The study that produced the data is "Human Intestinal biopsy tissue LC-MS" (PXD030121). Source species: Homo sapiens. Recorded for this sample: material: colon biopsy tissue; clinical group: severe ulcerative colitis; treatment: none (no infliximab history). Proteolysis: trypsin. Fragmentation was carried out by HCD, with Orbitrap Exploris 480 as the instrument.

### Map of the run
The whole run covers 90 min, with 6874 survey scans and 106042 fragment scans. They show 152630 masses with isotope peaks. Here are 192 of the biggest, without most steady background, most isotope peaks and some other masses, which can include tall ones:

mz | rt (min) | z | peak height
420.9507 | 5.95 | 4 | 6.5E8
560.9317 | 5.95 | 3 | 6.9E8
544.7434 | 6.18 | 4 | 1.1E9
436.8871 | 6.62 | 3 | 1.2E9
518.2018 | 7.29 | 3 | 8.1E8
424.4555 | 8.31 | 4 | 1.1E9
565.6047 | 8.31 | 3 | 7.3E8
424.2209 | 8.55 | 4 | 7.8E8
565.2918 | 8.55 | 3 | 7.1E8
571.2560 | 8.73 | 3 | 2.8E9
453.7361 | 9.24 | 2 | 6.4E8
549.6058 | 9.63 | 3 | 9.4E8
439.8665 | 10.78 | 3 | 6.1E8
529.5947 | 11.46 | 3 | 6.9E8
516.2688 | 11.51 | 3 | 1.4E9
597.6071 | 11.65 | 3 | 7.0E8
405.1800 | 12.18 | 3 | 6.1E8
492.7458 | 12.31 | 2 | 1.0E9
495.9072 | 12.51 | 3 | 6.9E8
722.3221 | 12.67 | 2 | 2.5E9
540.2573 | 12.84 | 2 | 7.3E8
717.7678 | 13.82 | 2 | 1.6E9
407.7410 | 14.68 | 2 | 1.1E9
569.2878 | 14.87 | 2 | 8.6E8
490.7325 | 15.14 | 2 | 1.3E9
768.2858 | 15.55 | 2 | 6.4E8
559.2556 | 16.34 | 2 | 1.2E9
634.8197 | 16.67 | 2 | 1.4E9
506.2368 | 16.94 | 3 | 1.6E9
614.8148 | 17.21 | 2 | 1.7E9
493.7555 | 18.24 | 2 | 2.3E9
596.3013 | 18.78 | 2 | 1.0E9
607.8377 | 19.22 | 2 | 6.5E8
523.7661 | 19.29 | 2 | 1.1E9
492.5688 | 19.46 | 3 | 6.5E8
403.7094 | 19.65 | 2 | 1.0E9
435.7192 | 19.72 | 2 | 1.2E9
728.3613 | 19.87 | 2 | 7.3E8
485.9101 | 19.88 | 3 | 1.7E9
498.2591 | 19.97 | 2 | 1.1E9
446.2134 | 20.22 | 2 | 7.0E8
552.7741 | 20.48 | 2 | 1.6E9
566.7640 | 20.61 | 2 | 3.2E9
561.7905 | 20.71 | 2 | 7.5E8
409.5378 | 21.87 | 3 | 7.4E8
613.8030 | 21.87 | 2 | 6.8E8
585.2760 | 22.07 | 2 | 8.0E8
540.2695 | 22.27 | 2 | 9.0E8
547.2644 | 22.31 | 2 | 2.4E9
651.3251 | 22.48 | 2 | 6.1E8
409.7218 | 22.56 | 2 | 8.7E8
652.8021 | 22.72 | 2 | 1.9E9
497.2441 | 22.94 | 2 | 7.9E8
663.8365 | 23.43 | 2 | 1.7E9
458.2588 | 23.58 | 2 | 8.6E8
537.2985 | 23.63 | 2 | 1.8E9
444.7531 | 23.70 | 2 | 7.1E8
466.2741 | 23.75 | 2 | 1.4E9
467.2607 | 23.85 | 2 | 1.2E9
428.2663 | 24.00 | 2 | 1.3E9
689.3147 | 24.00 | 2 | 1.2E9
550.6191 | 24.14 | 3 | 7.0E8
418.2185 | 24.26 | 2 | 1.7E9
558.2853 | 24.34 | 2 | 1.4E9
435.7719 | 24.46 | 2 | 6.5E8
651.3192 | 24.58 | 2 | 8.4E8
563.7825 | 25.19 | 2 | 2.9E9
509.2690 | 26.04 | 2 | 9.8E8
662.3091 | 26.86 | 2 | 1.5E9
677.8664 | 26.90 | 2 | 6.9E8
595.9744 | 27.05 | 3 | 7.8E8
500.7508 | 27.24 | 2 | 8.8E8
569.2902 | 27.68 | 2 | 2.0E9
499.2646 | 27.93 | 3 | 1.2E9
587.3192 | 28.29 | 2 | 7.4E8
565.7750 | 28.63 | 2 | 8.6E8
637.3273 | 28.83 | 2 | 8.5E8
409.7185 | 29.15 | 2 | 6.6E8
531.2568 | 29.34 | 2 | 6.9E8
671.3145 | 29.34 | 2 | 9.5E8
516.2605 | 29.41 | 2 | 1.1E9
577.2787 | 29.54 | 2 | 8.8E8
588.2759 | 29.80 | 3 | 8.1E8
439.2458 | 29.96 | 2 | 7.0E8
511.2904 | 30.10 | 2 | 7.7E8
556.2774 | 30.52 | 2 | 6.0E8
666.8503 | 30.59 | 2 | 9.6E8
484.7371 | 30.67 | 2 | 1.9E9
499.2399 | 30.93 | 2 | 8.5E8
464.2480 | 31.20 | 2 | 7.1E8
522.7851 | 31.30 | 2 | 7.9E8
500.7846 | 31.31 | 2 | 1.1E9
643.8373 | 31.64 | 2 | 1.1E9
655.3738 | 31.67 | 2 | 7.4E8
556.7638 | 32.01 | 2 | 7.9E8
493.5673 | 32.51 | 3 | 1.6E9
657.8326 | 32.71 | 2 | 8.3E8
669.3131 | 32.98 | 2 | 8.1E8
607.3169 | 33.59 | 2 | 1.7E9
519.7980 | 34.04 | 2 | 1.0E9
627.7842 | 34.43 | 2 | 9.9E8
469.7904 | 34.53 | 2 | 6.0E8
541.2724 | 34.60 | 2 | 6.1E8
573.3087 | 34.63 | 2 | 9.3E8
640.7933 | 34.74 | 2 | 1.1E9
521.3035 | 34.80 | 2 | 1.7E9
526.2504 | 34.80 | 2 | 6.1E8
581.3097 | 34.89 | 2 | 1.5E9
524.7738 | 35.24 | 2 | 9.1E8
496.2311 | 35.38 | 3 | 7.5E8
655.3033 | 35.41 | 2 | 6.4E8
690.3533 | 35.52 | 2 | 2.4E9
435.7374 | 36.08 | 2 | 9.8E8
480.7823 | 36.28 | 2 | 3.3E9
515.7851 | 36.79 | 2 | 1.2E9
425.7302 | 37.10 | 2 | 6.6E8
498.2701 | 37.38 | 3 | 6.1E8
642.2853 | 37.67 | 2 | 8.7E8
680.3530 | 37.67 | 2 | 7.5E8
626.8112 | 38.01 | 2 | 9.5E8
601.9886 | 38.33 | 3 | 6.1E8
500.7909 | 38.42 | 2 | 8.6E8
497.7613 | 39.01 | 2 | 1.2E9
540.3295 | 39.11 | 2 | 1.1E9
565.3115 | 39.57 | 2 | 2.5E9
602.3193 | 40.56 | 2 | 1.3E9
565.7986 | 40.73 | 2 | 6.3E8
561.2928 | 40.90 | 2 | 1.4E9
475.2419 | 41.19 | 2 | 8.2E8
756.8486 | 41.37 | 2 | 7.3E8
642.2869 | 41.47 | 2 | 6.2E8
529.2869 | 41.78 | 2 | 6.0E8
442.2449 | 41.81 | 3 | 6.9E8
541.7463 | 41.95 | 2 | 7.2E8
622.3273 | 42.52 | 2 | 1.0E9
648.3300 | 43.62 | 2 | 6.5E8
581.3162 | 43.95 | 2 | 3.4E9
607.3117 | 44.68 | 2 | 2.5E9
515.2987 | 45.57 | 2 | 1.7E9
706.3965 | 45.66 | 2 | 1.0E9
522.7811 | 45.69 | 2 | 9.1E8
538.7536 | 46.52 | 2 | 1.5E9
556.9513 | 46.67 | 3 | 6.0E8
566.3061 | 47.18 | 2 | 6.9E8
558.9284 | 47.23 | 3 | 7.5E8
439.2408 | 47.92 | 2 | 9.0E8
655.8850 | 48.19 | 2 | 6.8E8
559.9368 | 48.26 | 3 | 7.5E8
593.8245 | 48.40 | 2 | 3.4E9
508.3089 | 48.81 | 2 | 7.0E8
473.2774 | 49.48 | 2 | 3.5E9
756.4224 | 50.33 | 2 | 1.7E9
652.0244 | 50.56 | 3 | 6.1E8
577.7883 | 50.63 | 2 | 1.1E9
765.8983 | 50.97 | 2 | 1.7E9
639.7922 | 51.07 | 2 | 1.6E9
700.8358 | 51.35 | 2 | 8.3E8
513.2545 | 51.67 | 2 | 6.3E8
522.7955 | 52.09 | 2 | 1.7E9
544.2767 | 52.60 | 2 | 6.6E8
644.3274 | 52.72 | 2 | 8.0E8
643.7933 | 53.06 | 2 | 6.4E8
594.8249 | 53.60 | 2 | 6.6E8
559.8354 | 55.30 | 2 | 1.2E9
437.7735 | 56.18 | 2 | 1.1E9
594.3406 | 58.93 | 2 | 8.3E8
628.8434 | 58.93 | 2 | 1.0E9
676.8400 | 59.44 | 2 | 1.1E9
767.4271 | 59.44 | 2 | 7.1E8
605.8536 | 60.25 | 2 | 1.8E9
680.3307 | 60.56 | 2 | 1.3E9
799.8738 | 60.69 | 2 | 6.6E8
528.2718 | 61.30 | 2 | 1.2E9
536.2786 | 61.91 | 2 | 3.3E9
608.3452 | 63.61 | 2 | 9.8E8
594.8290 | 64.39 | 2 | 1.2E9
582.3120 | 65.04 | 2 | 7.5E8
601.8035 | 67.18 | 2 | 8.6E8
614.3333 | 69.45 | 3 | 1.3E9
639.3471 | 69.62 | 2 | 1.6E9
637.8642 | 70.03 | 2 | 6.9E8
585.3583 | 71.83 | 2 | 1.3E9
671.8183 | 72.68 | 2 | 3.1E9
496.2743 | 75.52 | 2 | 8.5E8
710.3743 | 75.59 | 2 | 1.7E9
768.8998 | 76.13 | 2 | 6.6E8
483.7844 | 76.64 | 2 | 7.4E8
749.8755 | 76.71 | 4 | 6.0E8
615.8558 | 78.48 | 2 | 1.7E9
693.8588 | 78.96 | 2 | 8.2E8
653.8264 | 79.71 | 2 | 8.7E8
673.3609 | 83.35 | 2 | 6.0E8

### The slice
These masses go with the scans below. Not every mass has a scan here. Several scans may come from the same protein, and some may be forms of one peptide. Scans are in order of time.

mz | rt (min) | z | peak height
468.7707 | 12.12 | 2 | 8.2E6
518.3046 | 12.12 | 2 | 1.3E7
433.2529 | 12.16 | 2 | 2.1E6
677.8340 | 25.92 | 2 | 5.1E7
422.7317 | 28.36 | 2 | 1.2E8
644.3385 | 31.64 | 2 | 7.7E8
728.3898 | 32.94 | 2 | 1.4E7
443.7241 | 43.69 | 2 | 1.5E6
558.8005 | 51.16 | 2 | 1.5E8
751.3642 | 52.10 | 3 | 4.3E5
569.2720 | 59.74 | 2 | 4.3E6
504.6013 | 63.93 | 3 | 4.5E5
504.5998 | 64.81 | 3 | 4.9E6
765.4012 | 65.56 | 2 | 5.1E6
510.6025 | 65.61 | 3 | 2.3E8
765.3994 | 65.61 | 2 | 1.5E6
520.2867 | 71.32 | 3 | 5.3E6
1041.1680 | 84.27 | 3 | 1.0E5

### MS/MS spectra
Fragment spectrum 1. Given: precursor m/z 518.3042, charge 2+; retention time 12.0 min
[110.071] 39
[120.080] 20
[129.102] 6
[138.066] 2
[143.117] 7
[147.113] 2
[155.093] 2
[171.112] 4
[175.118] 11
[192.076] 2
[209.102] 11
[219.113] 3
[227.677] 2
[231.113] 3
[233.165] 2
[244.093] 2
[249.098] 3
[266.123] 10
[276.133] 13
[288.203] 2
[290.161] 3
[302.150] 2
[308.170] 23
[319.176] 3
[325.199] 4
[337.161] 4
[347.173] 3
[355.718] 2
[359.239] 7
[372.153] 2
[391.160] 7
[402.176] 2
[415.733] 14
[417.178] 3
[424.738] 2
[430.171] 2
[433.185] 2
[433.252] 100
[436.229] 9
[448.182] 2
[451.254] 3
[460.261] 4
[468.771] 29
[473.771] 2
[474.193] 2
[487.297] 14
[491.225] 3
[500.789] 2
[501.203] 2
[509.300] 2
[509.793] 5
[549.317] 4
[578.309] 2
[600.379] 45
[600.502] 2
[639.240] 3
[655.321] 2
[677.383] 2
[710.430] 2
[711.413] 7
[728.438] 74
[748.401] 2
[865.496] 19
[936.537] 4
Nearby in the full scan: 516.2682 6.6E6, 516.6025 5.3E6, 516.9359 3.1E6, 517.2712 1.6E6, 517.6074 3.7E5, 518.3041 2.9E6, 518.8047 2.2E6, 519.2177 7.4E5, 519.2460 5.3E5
Top candidate: VAHQLQALR
Certainty: 99%
Marked peaks:
433.25: y7^2+
728.44: y6
600.38: y5
110.07: imm(H)
468.77: y8^2+
308.17: b3
865.50: y7
487.30: y4
175.12: y1
209.10: internal-AH
266.12: internal-HQ
436.23: b4
143.12: a2
711.41: y6-NH3
359.24: y3
509.79: precursor-NH3^2+
460.26: y8-NH3^2+
549.32: b5
171.11: b2
337.16: internal-AHQ
936.54: y8
290.16: b3-H2O
748.40: b7
288.20: y2
509.30: precursor-H2O^2+
424.74: y7-NH3^2+

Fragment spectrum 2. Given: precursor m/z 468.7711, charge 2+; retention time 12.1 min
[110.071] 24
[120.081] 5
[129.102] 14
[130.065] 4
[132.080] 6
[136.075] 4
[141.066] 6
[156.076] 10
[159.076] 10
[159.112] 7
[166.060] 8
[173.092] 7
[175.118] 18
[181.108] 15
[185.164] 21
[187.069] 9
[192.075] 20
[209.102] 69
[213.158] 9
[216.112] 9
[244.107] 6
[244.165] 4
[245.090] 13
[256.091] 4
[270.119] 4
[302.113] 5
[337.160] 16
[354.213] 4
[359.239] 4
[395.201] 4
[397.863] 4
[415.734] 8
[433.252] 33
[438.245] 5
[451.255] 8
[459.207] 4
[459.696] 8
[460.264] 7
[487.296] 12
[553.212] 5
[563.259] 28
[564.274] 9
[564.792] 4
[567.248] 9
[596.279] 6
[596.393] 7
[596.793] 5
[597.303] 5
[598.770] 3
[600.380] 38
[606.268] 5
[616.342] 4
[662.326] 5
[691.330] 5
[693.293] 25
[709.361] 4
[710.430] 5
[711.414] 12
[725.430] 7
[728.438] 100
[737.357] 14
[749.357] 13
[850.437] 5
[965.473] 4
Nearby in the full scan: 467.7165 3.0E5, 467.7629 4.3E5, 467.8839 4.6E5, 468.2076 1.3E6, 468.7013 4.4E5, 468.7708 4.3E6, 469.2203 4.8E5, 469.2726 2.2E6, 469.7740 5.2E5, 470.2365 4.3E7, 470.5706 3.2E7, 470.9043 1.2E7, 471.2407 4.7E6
Compared with scan 1, this peptide measures about 99.07 Da lighter. The two peak together, so the shorter may have broken off the longer in the ion source. Shared peaks include that scan's y1, y3, y4, y5, y6 and y7^2+. Moved by the same mass: scan 1's b3 to 209.10 (b2 here), b4 to 337.16 (b3 here).
Top candidate: AHQLQALR
Certainty: 99%
Marked peaks:
728.44: y6
209.10: b2
600.38: y5
433.25: y7^2+
110.07: imm(H)
175.12: y1
337.16: b3
181.11: a2
711.41: y6-NH3
487.30: y4
359.24: y3

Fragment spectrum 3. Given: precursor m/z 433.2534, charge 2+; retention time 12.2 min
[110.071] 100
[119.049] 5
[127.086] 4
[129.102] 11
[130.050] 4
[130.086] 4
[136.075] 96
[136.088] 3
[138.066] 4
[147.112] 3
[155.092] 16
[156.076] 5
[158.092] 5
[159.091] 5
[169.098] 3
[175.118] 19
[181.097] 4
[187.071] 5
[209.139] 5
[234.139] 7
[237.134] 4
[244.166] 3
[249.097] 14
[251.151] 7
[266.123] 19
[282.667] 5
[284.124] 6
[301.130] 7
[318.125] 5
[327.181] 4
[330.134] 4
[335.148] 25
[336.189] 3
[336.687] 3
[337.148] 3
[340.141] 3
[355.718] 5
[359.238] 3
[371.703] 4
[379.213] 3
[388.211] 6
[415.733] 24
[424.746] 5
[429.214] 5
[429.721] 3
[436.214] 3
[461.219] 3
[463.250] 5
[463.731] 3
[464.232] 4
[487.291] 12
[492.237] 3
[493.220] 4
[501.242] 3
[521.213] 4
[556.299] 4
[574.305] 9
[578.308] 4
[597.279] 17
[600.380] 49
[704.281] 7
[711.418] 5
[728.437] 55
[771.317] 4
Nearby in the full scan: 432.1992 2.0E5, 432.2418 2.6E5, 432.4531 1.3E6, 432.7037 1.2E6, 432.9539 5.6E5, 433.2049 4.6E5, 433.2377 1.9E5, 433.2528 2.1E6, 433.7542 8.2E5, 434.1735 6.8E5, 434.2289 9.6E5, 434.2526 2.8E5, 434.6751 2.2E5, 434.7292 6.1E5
Against scan 2, this peptide measures about 71.04 Da lighter. Recurring here: scan 2's y1, y3, y4, y5 and y6. Moved by the same mass: that scan's b3 to 266.12 (b2 here).
Top candidate: HQLQALR
Certainty: 99%
Marked peaks:
110.07: imm(H)
728.44: y6
600.38: y5
266.12: b2
175.12: y1
249.10: b2-NH3
487.29: y4
711.42: y6-NH3
158.09: y1-NH3
359.24: y3

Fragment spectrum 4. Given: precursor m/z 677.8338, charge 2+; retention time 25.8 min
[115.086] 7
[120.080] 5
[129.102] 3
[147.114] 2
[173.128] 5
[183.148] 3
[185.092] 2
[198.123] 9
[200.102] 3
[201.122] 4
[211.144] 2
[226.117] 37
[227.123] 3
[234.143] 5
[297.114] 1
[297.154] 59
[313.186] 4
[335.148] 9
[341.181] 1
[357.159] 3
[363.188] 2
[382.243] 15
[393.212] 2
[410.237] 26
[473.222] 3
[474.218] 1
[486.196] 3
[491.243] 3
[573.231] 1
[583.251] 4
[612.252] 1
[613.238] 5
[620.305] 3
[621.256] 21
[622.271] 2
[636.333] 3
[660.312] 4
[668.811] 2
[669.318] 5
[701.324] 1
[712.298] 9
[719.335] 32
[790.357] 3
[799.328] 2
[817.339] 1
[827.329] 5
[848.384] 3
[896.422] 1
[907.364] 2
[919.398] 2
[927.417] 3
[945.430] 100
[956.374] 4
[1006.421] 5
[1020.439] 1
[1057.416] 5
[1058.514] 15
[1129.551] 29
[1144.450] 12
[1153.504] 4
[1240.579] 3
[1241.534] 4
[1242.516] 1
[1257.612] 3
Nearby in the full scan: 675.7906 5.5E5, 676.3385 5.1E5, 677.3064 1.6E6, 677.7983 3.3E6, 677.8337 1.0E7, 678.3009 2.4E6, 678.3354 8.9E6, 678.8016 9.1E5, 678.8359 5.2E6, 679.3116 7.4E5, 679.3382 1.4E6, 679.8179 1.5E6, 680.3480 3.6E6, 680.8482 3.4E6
Top candidate: PQALPEPMQESK
Certainty: 99%
Marked peaks:
945.43: y8
297.15: b3
226.12: b2
719.34: y6
1129.55: y10
410.24: b4
382.24: a4
1058.51: y9
712.30: internal-PEPMQE
198.12: a2
234.14: y2
669.32: precursor-NH3^2+
313.19: internal-QAL
583.25: internal-PEPMQ
636.33: b6
183.15: internal-LP-CO
1240.58: y11-NH3
491.24: y4
200.10: internal-QA
129.10: y1-H2O
486.20: internal-EPMQ
473.22: y8^2+
927.42: y8-H2O
357.16: internal-PMQ
620.31: y11-H2O^2+
1257.61: y11
848.38: y7
211.14: internal-LP
393.21: b4-NH3
363.19: y3
147.11: y1
701.32: y6-H2O
573.23: internal-PMQES
474.22: y4-NH3

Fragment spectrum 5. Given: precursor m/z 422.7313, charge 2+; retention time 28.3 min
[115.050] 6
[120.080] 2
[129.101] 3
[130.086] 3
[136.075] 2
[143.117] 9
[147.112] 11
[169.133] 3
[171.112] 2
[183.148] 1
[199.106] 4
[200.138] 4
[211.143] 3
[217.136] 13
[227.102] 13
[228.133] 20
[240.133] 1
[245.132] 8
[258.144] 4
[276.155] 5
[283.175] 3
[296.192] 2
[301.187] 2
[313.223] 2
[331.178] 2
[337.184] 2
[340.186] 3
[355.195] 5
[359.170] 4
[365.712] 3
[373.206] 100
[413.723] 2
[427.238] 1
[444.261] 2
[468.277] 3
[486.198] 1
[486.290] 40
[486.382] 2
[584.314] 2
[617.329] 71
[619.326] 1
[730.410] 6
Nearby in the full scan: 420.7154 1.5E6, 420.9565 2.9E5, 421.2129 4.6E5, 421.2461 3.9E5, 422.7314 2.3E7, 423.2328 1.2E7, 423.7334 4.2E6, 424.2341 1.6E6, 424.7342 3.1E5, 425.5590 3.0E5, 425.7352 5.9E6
Top candidate: GGIMLPEK
Certainty: 99%
Marked peaks:
373.21: y3
617.33: y5
486.29: y4
228.13: b3
217.14: internal-IM-CO
227.10: internal-PE
147.11: y1
143.12: internal-GI-CO
245.13: internal-IM
730.41: y6
115.05: b2
276.16: y2
355.20: y3-H2O
200.14: a3
359.17: b4
258.14: y2-H2O
199.11: internal-PE-CO
365.71: y6^2+
130.09: y1-NH3
129.10: y1-H2O
211.14: internal-LP
468.28: y4-H2O
340.19: internal-LPE
171.11: internal-GI
413.72: precursor-H2O^2+
331.18: a4
183.15: internal-LP-CO

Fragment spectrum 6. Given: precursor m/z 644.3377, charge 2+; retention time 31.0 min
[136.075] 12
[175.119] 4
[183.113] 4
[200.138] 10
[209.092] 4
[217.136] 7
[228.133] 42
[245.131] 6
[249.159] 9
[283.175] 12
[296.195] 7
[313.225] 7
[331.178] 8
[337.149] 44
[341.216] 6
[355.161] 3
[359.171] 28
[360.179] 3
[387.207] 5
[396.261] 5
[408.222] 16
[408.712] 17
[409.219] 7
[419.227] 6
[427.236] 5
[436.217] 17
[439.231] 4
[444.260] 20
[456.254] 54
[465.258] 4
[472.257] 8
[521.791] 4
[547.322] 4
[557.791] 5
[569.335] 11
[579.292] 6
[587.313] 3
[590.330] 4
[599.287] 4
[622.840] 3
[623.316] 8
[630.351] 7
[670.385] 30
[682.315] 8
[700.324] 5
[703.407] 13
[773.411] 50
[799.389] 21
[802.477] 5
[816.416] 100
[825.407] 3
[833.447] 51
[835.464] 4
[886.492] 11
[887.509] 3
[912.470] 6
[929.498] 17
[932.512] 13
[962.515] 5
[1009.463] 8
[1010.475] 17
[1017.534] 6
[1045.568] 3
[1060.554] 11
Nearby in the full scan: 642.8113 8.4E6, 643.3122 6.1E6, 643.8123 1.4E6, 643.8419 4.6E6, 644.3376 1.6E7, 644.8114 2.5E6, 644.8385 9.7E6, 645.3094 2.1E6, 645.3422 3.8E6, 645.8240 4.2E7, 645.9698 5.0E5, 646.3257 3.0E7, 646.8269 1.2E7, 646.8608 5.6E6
Top candidate: EPQVYTLPPSR with an M+1 precursor
Certainty: 90%
Marked peaks:
816.42: y7-NH3
456.25: y4
833.45: y7
337.15: b3-H2O
228.13: internal-QV
670.39: y6
408.71: y7-NH3^2+
436.22: b4-H2O
408.22: y7-H2O^2+
932.51: y8
136.08: imm(Y)
569.34: y5
200.14: internal-QV-CO
700.32: b6-H2O
599.29: b5-H2O
439.23: y4-NH3
209.09: b2-H2O
521.79: y9-H2O^2+
175.12: y1
355.16: b3

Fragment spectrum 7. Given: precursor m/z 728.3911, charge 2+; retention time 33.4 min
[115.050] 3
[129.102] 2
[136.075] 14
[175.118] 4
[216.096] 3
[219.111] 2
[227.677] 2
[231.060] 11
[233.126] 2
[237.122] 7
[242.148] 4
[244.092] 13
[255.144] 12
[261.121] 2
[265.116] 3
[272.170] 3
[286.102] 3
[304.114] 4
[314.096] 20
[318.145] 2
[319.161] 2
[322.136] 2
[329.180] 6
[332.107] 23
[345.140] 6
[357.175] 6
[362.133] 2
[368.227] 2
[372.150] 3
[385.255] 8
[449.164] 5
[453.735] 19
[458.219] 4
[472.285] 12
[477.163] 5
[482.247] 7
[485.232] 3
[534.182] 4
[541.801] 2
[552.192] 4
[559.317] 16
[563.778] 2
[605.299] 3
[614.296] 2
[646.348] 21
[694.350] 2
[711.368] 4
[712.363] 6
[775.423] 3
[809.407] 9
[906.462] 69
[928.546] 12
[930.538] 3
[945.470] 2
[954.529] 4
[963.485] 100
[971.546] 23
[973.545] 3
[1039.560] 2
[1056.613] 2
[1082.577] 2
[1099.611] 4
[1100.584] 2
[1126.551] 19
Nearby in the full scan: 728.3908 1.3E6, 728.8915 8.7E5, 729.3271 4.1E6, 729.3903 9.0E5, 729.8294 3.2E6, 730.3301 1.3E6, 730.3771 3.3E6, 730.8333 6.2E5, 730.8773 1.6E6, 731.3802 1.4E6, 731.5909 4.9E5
Top candidate: GGEIQPVSVK[Carbamyl]VGDK
Certainty: 35%
Other contenders: other, 65%
Marked peaks:
971.55: y9
244.09: b3
357.18: b4
329.18: a4
954.53: y9-NH3
1099.61: y10
485.23: b5
216.10: a3
775.42: y7
115.05: b2
1082.58: y10-NH3
319.16: y3
129.10: y1-H2O

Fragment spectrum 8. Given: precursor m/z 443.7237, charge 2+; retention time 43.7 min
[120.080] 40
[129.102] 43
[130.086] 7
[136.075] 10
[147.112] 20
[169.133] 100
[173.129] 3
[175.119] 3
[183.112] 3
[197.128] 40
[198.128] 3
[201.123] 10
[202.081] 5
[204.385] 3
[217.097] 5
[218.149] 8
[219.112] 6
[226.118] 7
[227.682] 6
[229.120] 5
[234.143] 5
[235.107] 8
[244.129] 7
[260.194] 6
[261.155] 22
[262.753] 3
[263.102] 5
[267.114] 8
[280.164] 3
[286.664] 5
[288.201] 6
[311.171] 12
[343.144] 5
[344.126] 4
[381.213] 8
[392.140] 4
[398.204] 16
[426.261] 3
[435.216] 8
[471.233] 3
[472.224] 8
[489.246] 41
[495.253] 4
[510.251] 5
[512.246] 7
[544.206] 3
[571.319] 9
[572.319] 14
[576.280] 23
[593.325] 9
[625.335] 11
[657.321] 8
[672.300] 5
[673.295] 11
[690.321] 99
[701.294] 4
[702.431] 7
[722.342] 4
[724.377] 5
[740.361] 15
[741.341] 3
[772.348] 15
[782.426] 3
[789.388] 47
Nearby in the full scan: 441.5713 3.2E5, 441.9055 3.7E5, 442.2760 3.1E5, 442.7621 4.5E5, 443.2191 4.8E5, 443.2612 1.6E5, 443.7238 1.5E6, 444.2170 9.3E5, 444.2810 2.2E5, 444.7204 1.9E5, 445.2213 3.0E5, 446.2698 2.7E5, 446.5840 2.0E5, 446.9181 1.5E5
Top candidate: PVNSPMNK
Certainty: 99%
Marked peaks:
169.13: a2
690.32: y6
789.39: y7
129.10: y1-H2O
489.25: y4
197.13: b2
576.28: y5
261.16: y2
147.11: y1
398.20: b4
311.17: b3
673.30: y6-NH3
435.22: precursor-NH3^2+
472.22: y4-NH3
130.09: y1-NH3
244.13: y2-NH3
343.14: internal-PMN
202.08: internal-NS
495.25: b5

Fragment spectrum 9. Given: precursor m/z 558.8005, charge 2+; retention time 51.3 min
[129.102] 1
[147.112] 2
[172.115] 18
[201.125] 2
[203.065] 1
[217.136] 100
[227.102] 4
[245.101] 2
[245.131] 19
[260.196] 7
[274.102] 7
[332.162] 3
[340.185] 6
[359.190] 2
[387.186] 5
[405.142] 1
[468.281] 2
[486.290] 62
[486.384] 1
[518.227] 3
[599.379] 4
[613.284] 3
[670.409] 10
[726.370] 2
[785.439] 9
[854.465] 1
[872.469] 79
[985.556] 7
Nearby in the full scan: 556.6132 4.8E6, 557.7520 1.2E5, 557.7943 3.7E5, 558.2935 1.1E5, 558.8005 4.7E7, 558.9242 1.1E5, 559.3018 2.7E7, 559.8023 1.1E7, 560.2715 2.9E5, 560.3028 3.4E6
Top candidate: MISDAIPELK
Certainty: 99%
Marked peaks:
217.14: a2
872.47: y8
486.29: y4
245.13: b2
670.41: y6
785.44: y7
260.20: y2
985.56: y9
274.10: internal-SDA
340.19: internal-IPE
387.19: internal-ISDA
599.38: y5
227.10: internal-PE
518.23: b5
332.16: b3
147.11: y1
201.13: internal-IS
468.28: y4-H2O
203.07: internal-SD
129.10: y1-H2O
854.47: y8-H2O

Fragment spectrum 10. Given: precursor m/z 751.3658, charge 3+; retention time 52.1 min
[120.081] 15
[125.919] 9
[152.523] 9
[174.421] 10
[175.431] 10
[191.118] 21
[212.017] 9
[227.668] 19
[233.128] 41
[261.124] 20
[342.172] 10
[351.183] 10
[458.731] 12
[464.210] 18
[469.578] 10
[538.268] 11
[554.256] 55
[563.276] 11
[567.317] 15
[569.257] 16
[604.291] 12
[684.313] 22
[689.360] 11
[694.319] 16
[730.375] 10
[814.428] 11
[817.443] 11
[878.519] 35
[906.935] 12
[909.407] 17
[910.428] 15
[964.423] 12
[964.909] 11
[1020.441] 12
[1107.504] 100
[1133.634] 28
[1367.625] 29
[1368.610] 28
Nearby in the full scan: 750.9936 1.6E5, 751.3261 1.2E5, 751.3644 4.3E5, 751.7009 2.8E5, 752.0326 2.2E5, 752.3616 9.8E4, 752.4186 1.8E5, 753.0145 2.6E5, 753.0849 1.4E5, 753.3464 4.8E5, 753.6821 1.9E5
Top candidate: QLSSTSPLAPYPTSQMVSSDR
Certainty: 90%
Marked peaks:
1107.50: y10
554.26: y10^2+
233.13: internal-PY-CO
1367.63: y12
684.31: y12^2+
261.12: internal-PY
464.21: y4
909.41: y8
694.32: y6
910.43: y17-NH3^2+
604.29: b6
814.43: b8
563.28: y5

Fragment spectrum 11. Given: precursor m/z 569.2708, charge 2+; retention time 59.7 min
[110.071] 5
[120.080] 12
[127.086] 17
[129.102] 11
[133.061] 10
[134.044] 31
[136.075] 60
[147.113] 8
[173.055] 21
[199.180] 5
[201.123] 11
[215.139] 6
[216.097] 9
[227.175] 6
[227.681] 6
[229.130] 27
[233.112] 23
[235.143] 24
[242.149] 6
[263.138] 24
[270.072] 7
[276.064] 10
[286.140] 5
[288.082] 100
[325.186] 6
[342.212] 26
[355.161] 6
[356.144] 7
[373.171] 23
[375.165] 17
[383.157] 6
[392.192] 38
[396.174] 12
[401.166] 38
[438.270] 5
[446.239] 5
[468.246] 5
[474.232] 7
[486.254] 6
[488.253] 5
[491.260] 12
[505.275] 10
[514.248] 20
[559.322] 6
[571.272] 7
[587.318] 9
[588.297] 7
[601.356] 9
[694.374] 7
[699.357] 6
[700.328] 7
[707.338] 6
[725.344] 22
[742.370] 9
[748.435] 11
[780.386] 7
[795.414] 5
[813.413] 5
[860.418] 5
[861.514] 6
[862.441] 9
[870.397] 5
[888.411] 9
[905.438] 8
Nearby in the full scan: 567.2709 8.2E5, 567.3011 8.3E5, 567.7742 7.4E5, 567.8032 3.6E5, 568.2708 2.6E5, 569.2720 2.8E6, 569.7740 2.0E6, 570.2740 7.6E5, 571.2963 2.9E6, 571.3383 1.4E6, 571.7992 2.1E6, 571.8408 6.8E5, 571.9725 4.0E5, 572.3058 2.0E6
Top candidate: DGDILGK[Carbamyl]YVD
Certainty: 90%
Marked peaks:
288.08: b3
136.08: imm(Y)
392.19: internal-GK[Carbamyl]Y
401.17: b4
134.04: y1
229.13: internal-GK[Carbamyl]
342.21: internal-LGK[Carbamyl]
235.14: internal-YV-CO
263.14: internal-YV
233.11: y2
373.17: a4
725.34: b7-NH3
173.06: b2
514.25: b5
396.17: y3
491.26: internal-GK[Carbamyl]YV
505.28: internal-LGK[Carbamyl]Y
742.37: b7
888.41: b8-NH3
905.44: b8
571.27: b6
270.07: b3-H2O
227.18: internal-IL
486.25: a5
383.16: b4-H2O
286.14: internal-GDI
199.18: internal-IL-CO

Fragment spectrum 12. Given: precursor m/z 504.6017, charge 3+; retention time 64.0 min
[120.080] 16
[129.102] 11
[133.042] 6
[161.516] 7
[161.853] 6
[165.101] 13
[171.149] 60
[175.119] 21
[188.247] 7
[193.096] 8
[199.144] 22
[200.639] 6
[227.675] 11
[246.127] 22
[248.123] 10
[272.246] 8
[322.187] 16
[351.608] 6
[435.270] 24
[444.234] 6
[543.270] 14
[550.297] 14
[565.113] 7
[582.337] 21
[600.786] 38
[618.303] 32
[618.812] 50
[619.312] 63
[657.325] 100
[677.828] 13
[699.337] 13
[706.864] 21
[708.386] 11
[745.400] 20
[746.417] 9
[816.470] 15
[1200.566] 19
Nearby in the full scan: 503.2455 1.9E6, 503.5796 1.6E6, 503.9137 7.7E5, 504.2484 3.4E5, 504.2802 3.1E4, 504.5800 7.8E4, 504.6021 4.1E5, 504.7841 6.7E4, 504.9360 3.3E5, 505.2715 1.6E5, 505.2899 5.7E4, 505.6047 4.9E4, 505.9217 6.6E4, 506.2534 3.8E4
Top candidate: VVLDD[Dehydrated]KDYFLFR
Certainty: 40%
Other contenders: VVLDDKD[Dehydrated]YFLFR, 40%; other, 20%
Marked peaks for the first candidate:
657.33: y10^2+
171.15: a2
600.79: y9^2+
435.27: y3
199.14: b2
706.86: y11^2+
582.34: y4
175.12: y1
745.40: y5
1200.57: y9
120.08: imm(F)
322.19: y2
543.27: y8^2+

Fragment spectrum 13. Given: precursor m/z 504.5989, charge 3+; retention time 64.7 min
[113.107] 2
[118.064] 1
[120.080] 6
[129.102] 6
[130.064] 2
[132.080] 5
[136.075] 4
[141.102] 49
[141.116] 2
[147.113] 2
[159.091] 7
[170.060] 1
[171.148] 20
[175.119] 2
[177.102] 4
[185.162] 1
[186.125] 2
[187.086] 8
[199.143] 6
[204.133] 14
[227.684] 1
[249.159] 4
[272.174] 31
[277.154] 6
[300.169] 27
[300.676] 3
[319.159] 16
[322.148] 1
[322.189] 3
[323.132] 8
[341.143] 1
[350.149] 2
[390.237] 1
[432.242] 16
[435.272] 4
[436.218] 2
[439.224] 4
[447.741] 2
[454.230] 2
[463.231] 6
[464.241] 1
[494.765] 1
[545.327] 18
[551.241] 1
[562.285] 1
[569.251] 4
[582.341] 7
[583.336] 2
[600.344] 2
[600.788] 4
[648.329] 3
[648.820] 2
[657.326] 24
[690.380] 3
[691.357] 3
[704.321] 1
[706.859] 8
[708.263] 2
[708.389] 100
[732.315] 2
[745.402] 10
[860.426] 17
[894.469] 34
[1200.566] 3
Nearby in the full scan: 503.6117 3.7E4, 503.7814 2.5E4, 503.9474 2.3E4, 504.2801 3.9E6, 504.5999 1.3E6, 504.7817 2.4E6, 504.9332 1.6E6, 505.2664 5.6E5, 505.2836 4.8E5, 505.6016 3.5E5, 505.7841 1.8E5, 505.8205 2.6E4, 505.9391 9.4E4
Top candidate: VVLD[Dehydrated]DKDYFLFR
Certainty: 45%
Other contenders: VVLDD[Dehydrated]KDYFLFR, 45%
Marked peaks for the first candidate:
657.33: y10^2+
171.15: a2
860.43: y6
745.40: y5
706.86: y11^2+
582.34: y4
120.08: imm(F)
199.14: b2
435.27: y3
136.08: imm(Y)
600.79: y9^2+
648.33: y10-H2O^2+
322.19: y2
1200.57: y9
175.12: y1
648.82: y10-NH3^2+
454.23: internal-LD[Dehydrated]DK
494.77: y7^2+
341.14: internal-D[Dehydrated]DK

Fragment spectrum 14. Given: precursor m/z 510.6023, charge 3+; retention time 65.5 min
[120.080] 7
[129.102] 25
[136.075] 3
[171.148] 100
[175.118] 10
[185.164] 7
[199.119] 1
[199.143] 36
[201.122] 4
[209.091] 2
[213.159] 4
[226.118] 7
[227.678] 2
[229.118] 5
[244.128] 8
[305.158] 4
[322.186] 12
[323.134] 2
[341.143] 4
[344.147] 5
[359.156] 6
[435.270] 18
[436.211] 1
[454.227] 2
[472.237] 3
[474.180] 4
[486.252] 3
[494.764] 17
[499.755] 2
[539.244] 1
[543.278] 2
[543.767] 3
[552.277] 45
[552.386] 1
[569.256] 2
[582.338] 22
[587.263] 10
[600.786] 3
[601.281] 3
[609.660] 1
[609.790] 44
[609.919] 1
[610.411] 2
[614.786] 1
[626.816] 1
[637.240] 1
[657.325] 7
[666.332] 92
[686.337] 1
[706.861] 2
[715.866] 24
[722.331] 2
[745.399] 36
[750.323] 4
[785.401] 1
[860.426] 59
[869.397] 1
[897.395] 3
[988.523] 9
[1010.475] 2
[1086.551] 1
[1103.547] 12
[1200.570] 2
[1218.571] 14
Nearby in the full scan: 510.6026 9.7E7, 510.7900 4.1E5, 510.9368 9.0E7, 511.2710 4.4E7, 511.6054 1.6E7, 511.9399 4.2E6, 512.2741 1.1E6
Top candidate: VVLDDKDYFLFR
Certainty: 99%
Marked peaks:
171.15: a2
666.33: y10^2+
860.43: y6
552.28: y8^2+
609.79: y9^2+
745.40: y5
199.14: b2
715.87: y11^2+
582.34: y4
435.27: y3
494.76: y7^2+
1218.57: y9
1103.55: y8
322.19: y2
175.12: y1
988.52: y7
244.13: internal-DK
657.33: y10-H2O^2+
120.08: imm(F)
185.16: internal-VL-CO
359.16: internal-DDK
229.12: internal-LD
344.15: internal-LDD
474.18: internal-DDKD
201.12: internal-LD-CO
305.16: y2-NH3
213.16: internal-VL
601.28: y9-NH3^2+
543.77: y8-NH3^2+
136.08: imm(Y)
600.79: y9-H2O^2+
472.24: internal-LDDK
486.25: y7-NH3^2+
543.28: y8-H2O^2+
1200.57: y9-H2O
706.86: y11-H2O^2+
785.40: b7
539.24: internal-DYFL

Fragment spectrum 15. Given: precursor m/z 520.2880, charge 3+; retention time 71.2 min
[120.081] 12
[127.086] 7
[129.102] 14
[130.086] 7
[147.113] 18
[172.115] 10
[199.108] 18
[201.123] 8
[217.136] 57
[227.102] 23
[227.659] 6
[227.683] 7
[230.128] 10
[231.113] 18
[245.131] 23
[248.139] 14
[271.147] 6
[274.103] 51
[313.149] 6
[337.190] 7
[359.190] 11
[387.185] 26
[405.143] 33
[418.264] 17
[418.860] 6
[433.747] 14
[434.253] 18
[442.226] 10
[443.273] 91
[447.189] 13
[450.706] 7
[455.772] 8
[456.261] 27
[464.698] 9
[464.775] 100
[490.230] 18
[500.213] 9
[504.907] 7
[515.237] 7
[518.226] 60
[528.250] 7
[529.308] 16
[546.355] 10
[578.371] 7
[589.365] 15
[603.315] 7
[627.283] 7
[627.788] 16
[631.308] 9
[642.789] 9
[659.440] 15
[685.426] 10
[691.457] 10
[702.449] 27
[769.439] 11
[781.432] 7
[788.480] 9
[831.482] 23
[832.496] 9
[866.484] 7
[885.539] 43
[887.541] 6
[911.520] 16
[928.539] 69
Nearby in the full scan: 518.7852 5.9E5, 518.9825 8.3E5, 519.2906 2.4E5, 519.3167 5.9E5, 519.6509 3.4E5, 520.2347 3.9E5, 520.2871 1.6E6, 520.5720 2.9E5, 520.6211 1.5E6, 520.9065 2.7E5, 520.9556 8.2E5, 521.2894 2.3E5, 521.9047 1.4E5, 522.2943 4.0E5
Compared with scan 9, this peptide measures about 442.26 Da heavier. Recurring here: scan 9's b2, b5 and y1. Moved by the same mass: that scan's y2 to 702.45 (y6 here), y4 to 928.54 (y8 here).
Top candidate: MISDAIPELK[Carbamyl]ASIK
Certainty: 90%
Marked peaks:
464.78: y8^2+
928.54: y8
518.23: b5
217.14: a2
274.10: internal-SDA
702.45: y6
456.26: y8-NH3^2+
387.19: internal-ISDA
245.13: b2
227.10: internal-PE
199.11: internal-PE-CO
147.11: y1
490.23: a5
418.26: y4
911.52: y8-NH3
589.37: y5
129.10: y1-H2O
447.19: b4
685.43: y6-NH3
500.21: b5-H2O
631.31: b6
201.12: y4-NH3^2+
455.77: y8-H2O^2+
603.32: a6
130.09: y1-NH3

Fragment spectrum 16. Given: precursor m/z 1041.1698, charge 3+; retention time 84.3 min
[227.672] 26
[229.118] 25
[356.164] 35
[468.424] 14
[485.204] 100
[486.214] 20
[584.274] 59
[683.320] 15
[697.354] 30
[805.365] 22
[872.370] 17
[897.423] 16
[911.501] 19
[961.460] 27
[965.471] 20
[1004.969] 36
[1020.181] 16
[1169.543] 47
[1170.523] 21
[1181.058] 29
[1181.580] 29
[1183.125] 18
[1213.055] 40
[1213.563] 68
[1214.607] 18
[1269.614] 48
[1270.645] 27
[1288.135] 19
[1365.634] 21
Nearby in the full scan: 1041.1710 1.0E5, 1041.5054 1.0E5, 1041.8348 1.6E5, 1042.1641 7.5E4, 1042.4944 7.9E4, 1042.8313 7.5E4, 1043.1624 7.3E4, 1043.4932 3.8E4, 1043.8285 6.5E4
Top candidate: C[Pyro-carbamidomethyl]IVEVISDTLSKPSPM[Oxidation]PVSQEC[Carbamidomethyl]FETLR
Certainty: 20%
Other contenders: C[Pyro-carbamidomethyl]IVEVISDTLSKPSP[Oxidation]MPVSQEC[Carbamidomethyl]FETLR, 15%; other, 65%
Marked peaks for the first candidate:
485.20: b4
1213.56: y21^2+ M+1
584.27: b5
1269.61: y22^2+
1169.54: y9
1213.06: y21^2+
1004.97: y17^2+
356.16: b3
697.35: b6
961.46: y16^2+
229.12: internal-VE
805.37: y13^2+
1365.63: y11
897.42: y15^2+
683.32: y11^2+

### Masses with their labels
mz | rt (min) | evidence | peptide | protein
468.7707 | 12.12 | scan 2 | AHQLQALR | CHGA
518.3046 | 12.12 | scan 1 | VAHQLQALR | CHGA
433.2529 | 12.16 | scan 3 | HQLQALR | CHGA
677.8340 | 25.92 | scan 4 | PQALPEPMQESK | CHGA
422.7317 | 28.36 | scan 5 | GGIMLPEK | HSPE1
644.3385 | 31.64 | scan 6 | EPQVYTLPPSR with an M+1 precursor | Immunoglobulin gamma-1 heavy chain (P0DOX5) (or a close relative)
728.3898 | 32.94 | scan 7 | GGEIQPVSVK[Carbamyl]VGDK (only a guess) | HSPE1, if the peptide is right
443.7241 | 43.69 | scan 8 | PVNSPMNK | CHGA
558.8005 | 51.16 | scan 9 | MISDAIPELK | MDH2
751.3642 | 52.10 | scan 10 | QLSSTSPLAPYPTSQMVSSDR | CRTC3
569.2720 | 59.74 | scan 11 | DGDILGK[Carbamyl]YVD | HSPE1
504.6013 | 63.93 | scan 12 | VVLDD[Dehydrated]KDYFLFR (site uncertain) | HSPE1
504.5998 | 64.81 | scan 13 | VVLD[Dehydrated]DKDYFLFR (site uncertain) | HSPE1
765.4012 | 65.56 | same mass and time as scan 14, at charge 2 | VVLDDKDYFLFR | HSPE1
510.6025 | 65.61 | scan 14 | VVLDDKDYFLFR | HSPE1
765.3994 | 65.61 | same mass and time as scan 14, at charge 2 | VVLDDKDYFLFR | HSPE1
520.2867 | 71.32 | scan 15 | MISDAIPELK[Carbamyl]ASIK | MDH2
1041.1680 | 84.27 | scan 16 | C[Pyro-carbamidomethyl]IVEVISDTLSKPSPM[Oxidation]PVSQEC[Carbamidomethyl]FETLR (only a guess) | CHGA, if the peptide is right

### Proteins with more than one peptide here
- Scans 1, 2, 3, 4 and 8: 5 peptides of Chromogranin-A (CHGA, P10645). These scans cover residues 20-27, 151-162 and 447-455 of its 457 residues. Scan 16 may belong here too.
- Scans 5, 11, 12, 13 and 14: 3 peptides of 10 kDa heat shock protein, mitochondrial (HSPE1, P61604). These scans cover residues 29-36 and 81-102 of its 102 residues. Scan 7 may belong here too.
- Scans 9 and 15: 2 peptides of Malate dehydrogenase, mitochondrial (MDH2, P40926). These scans cover residues 315-328 of its 338 residues.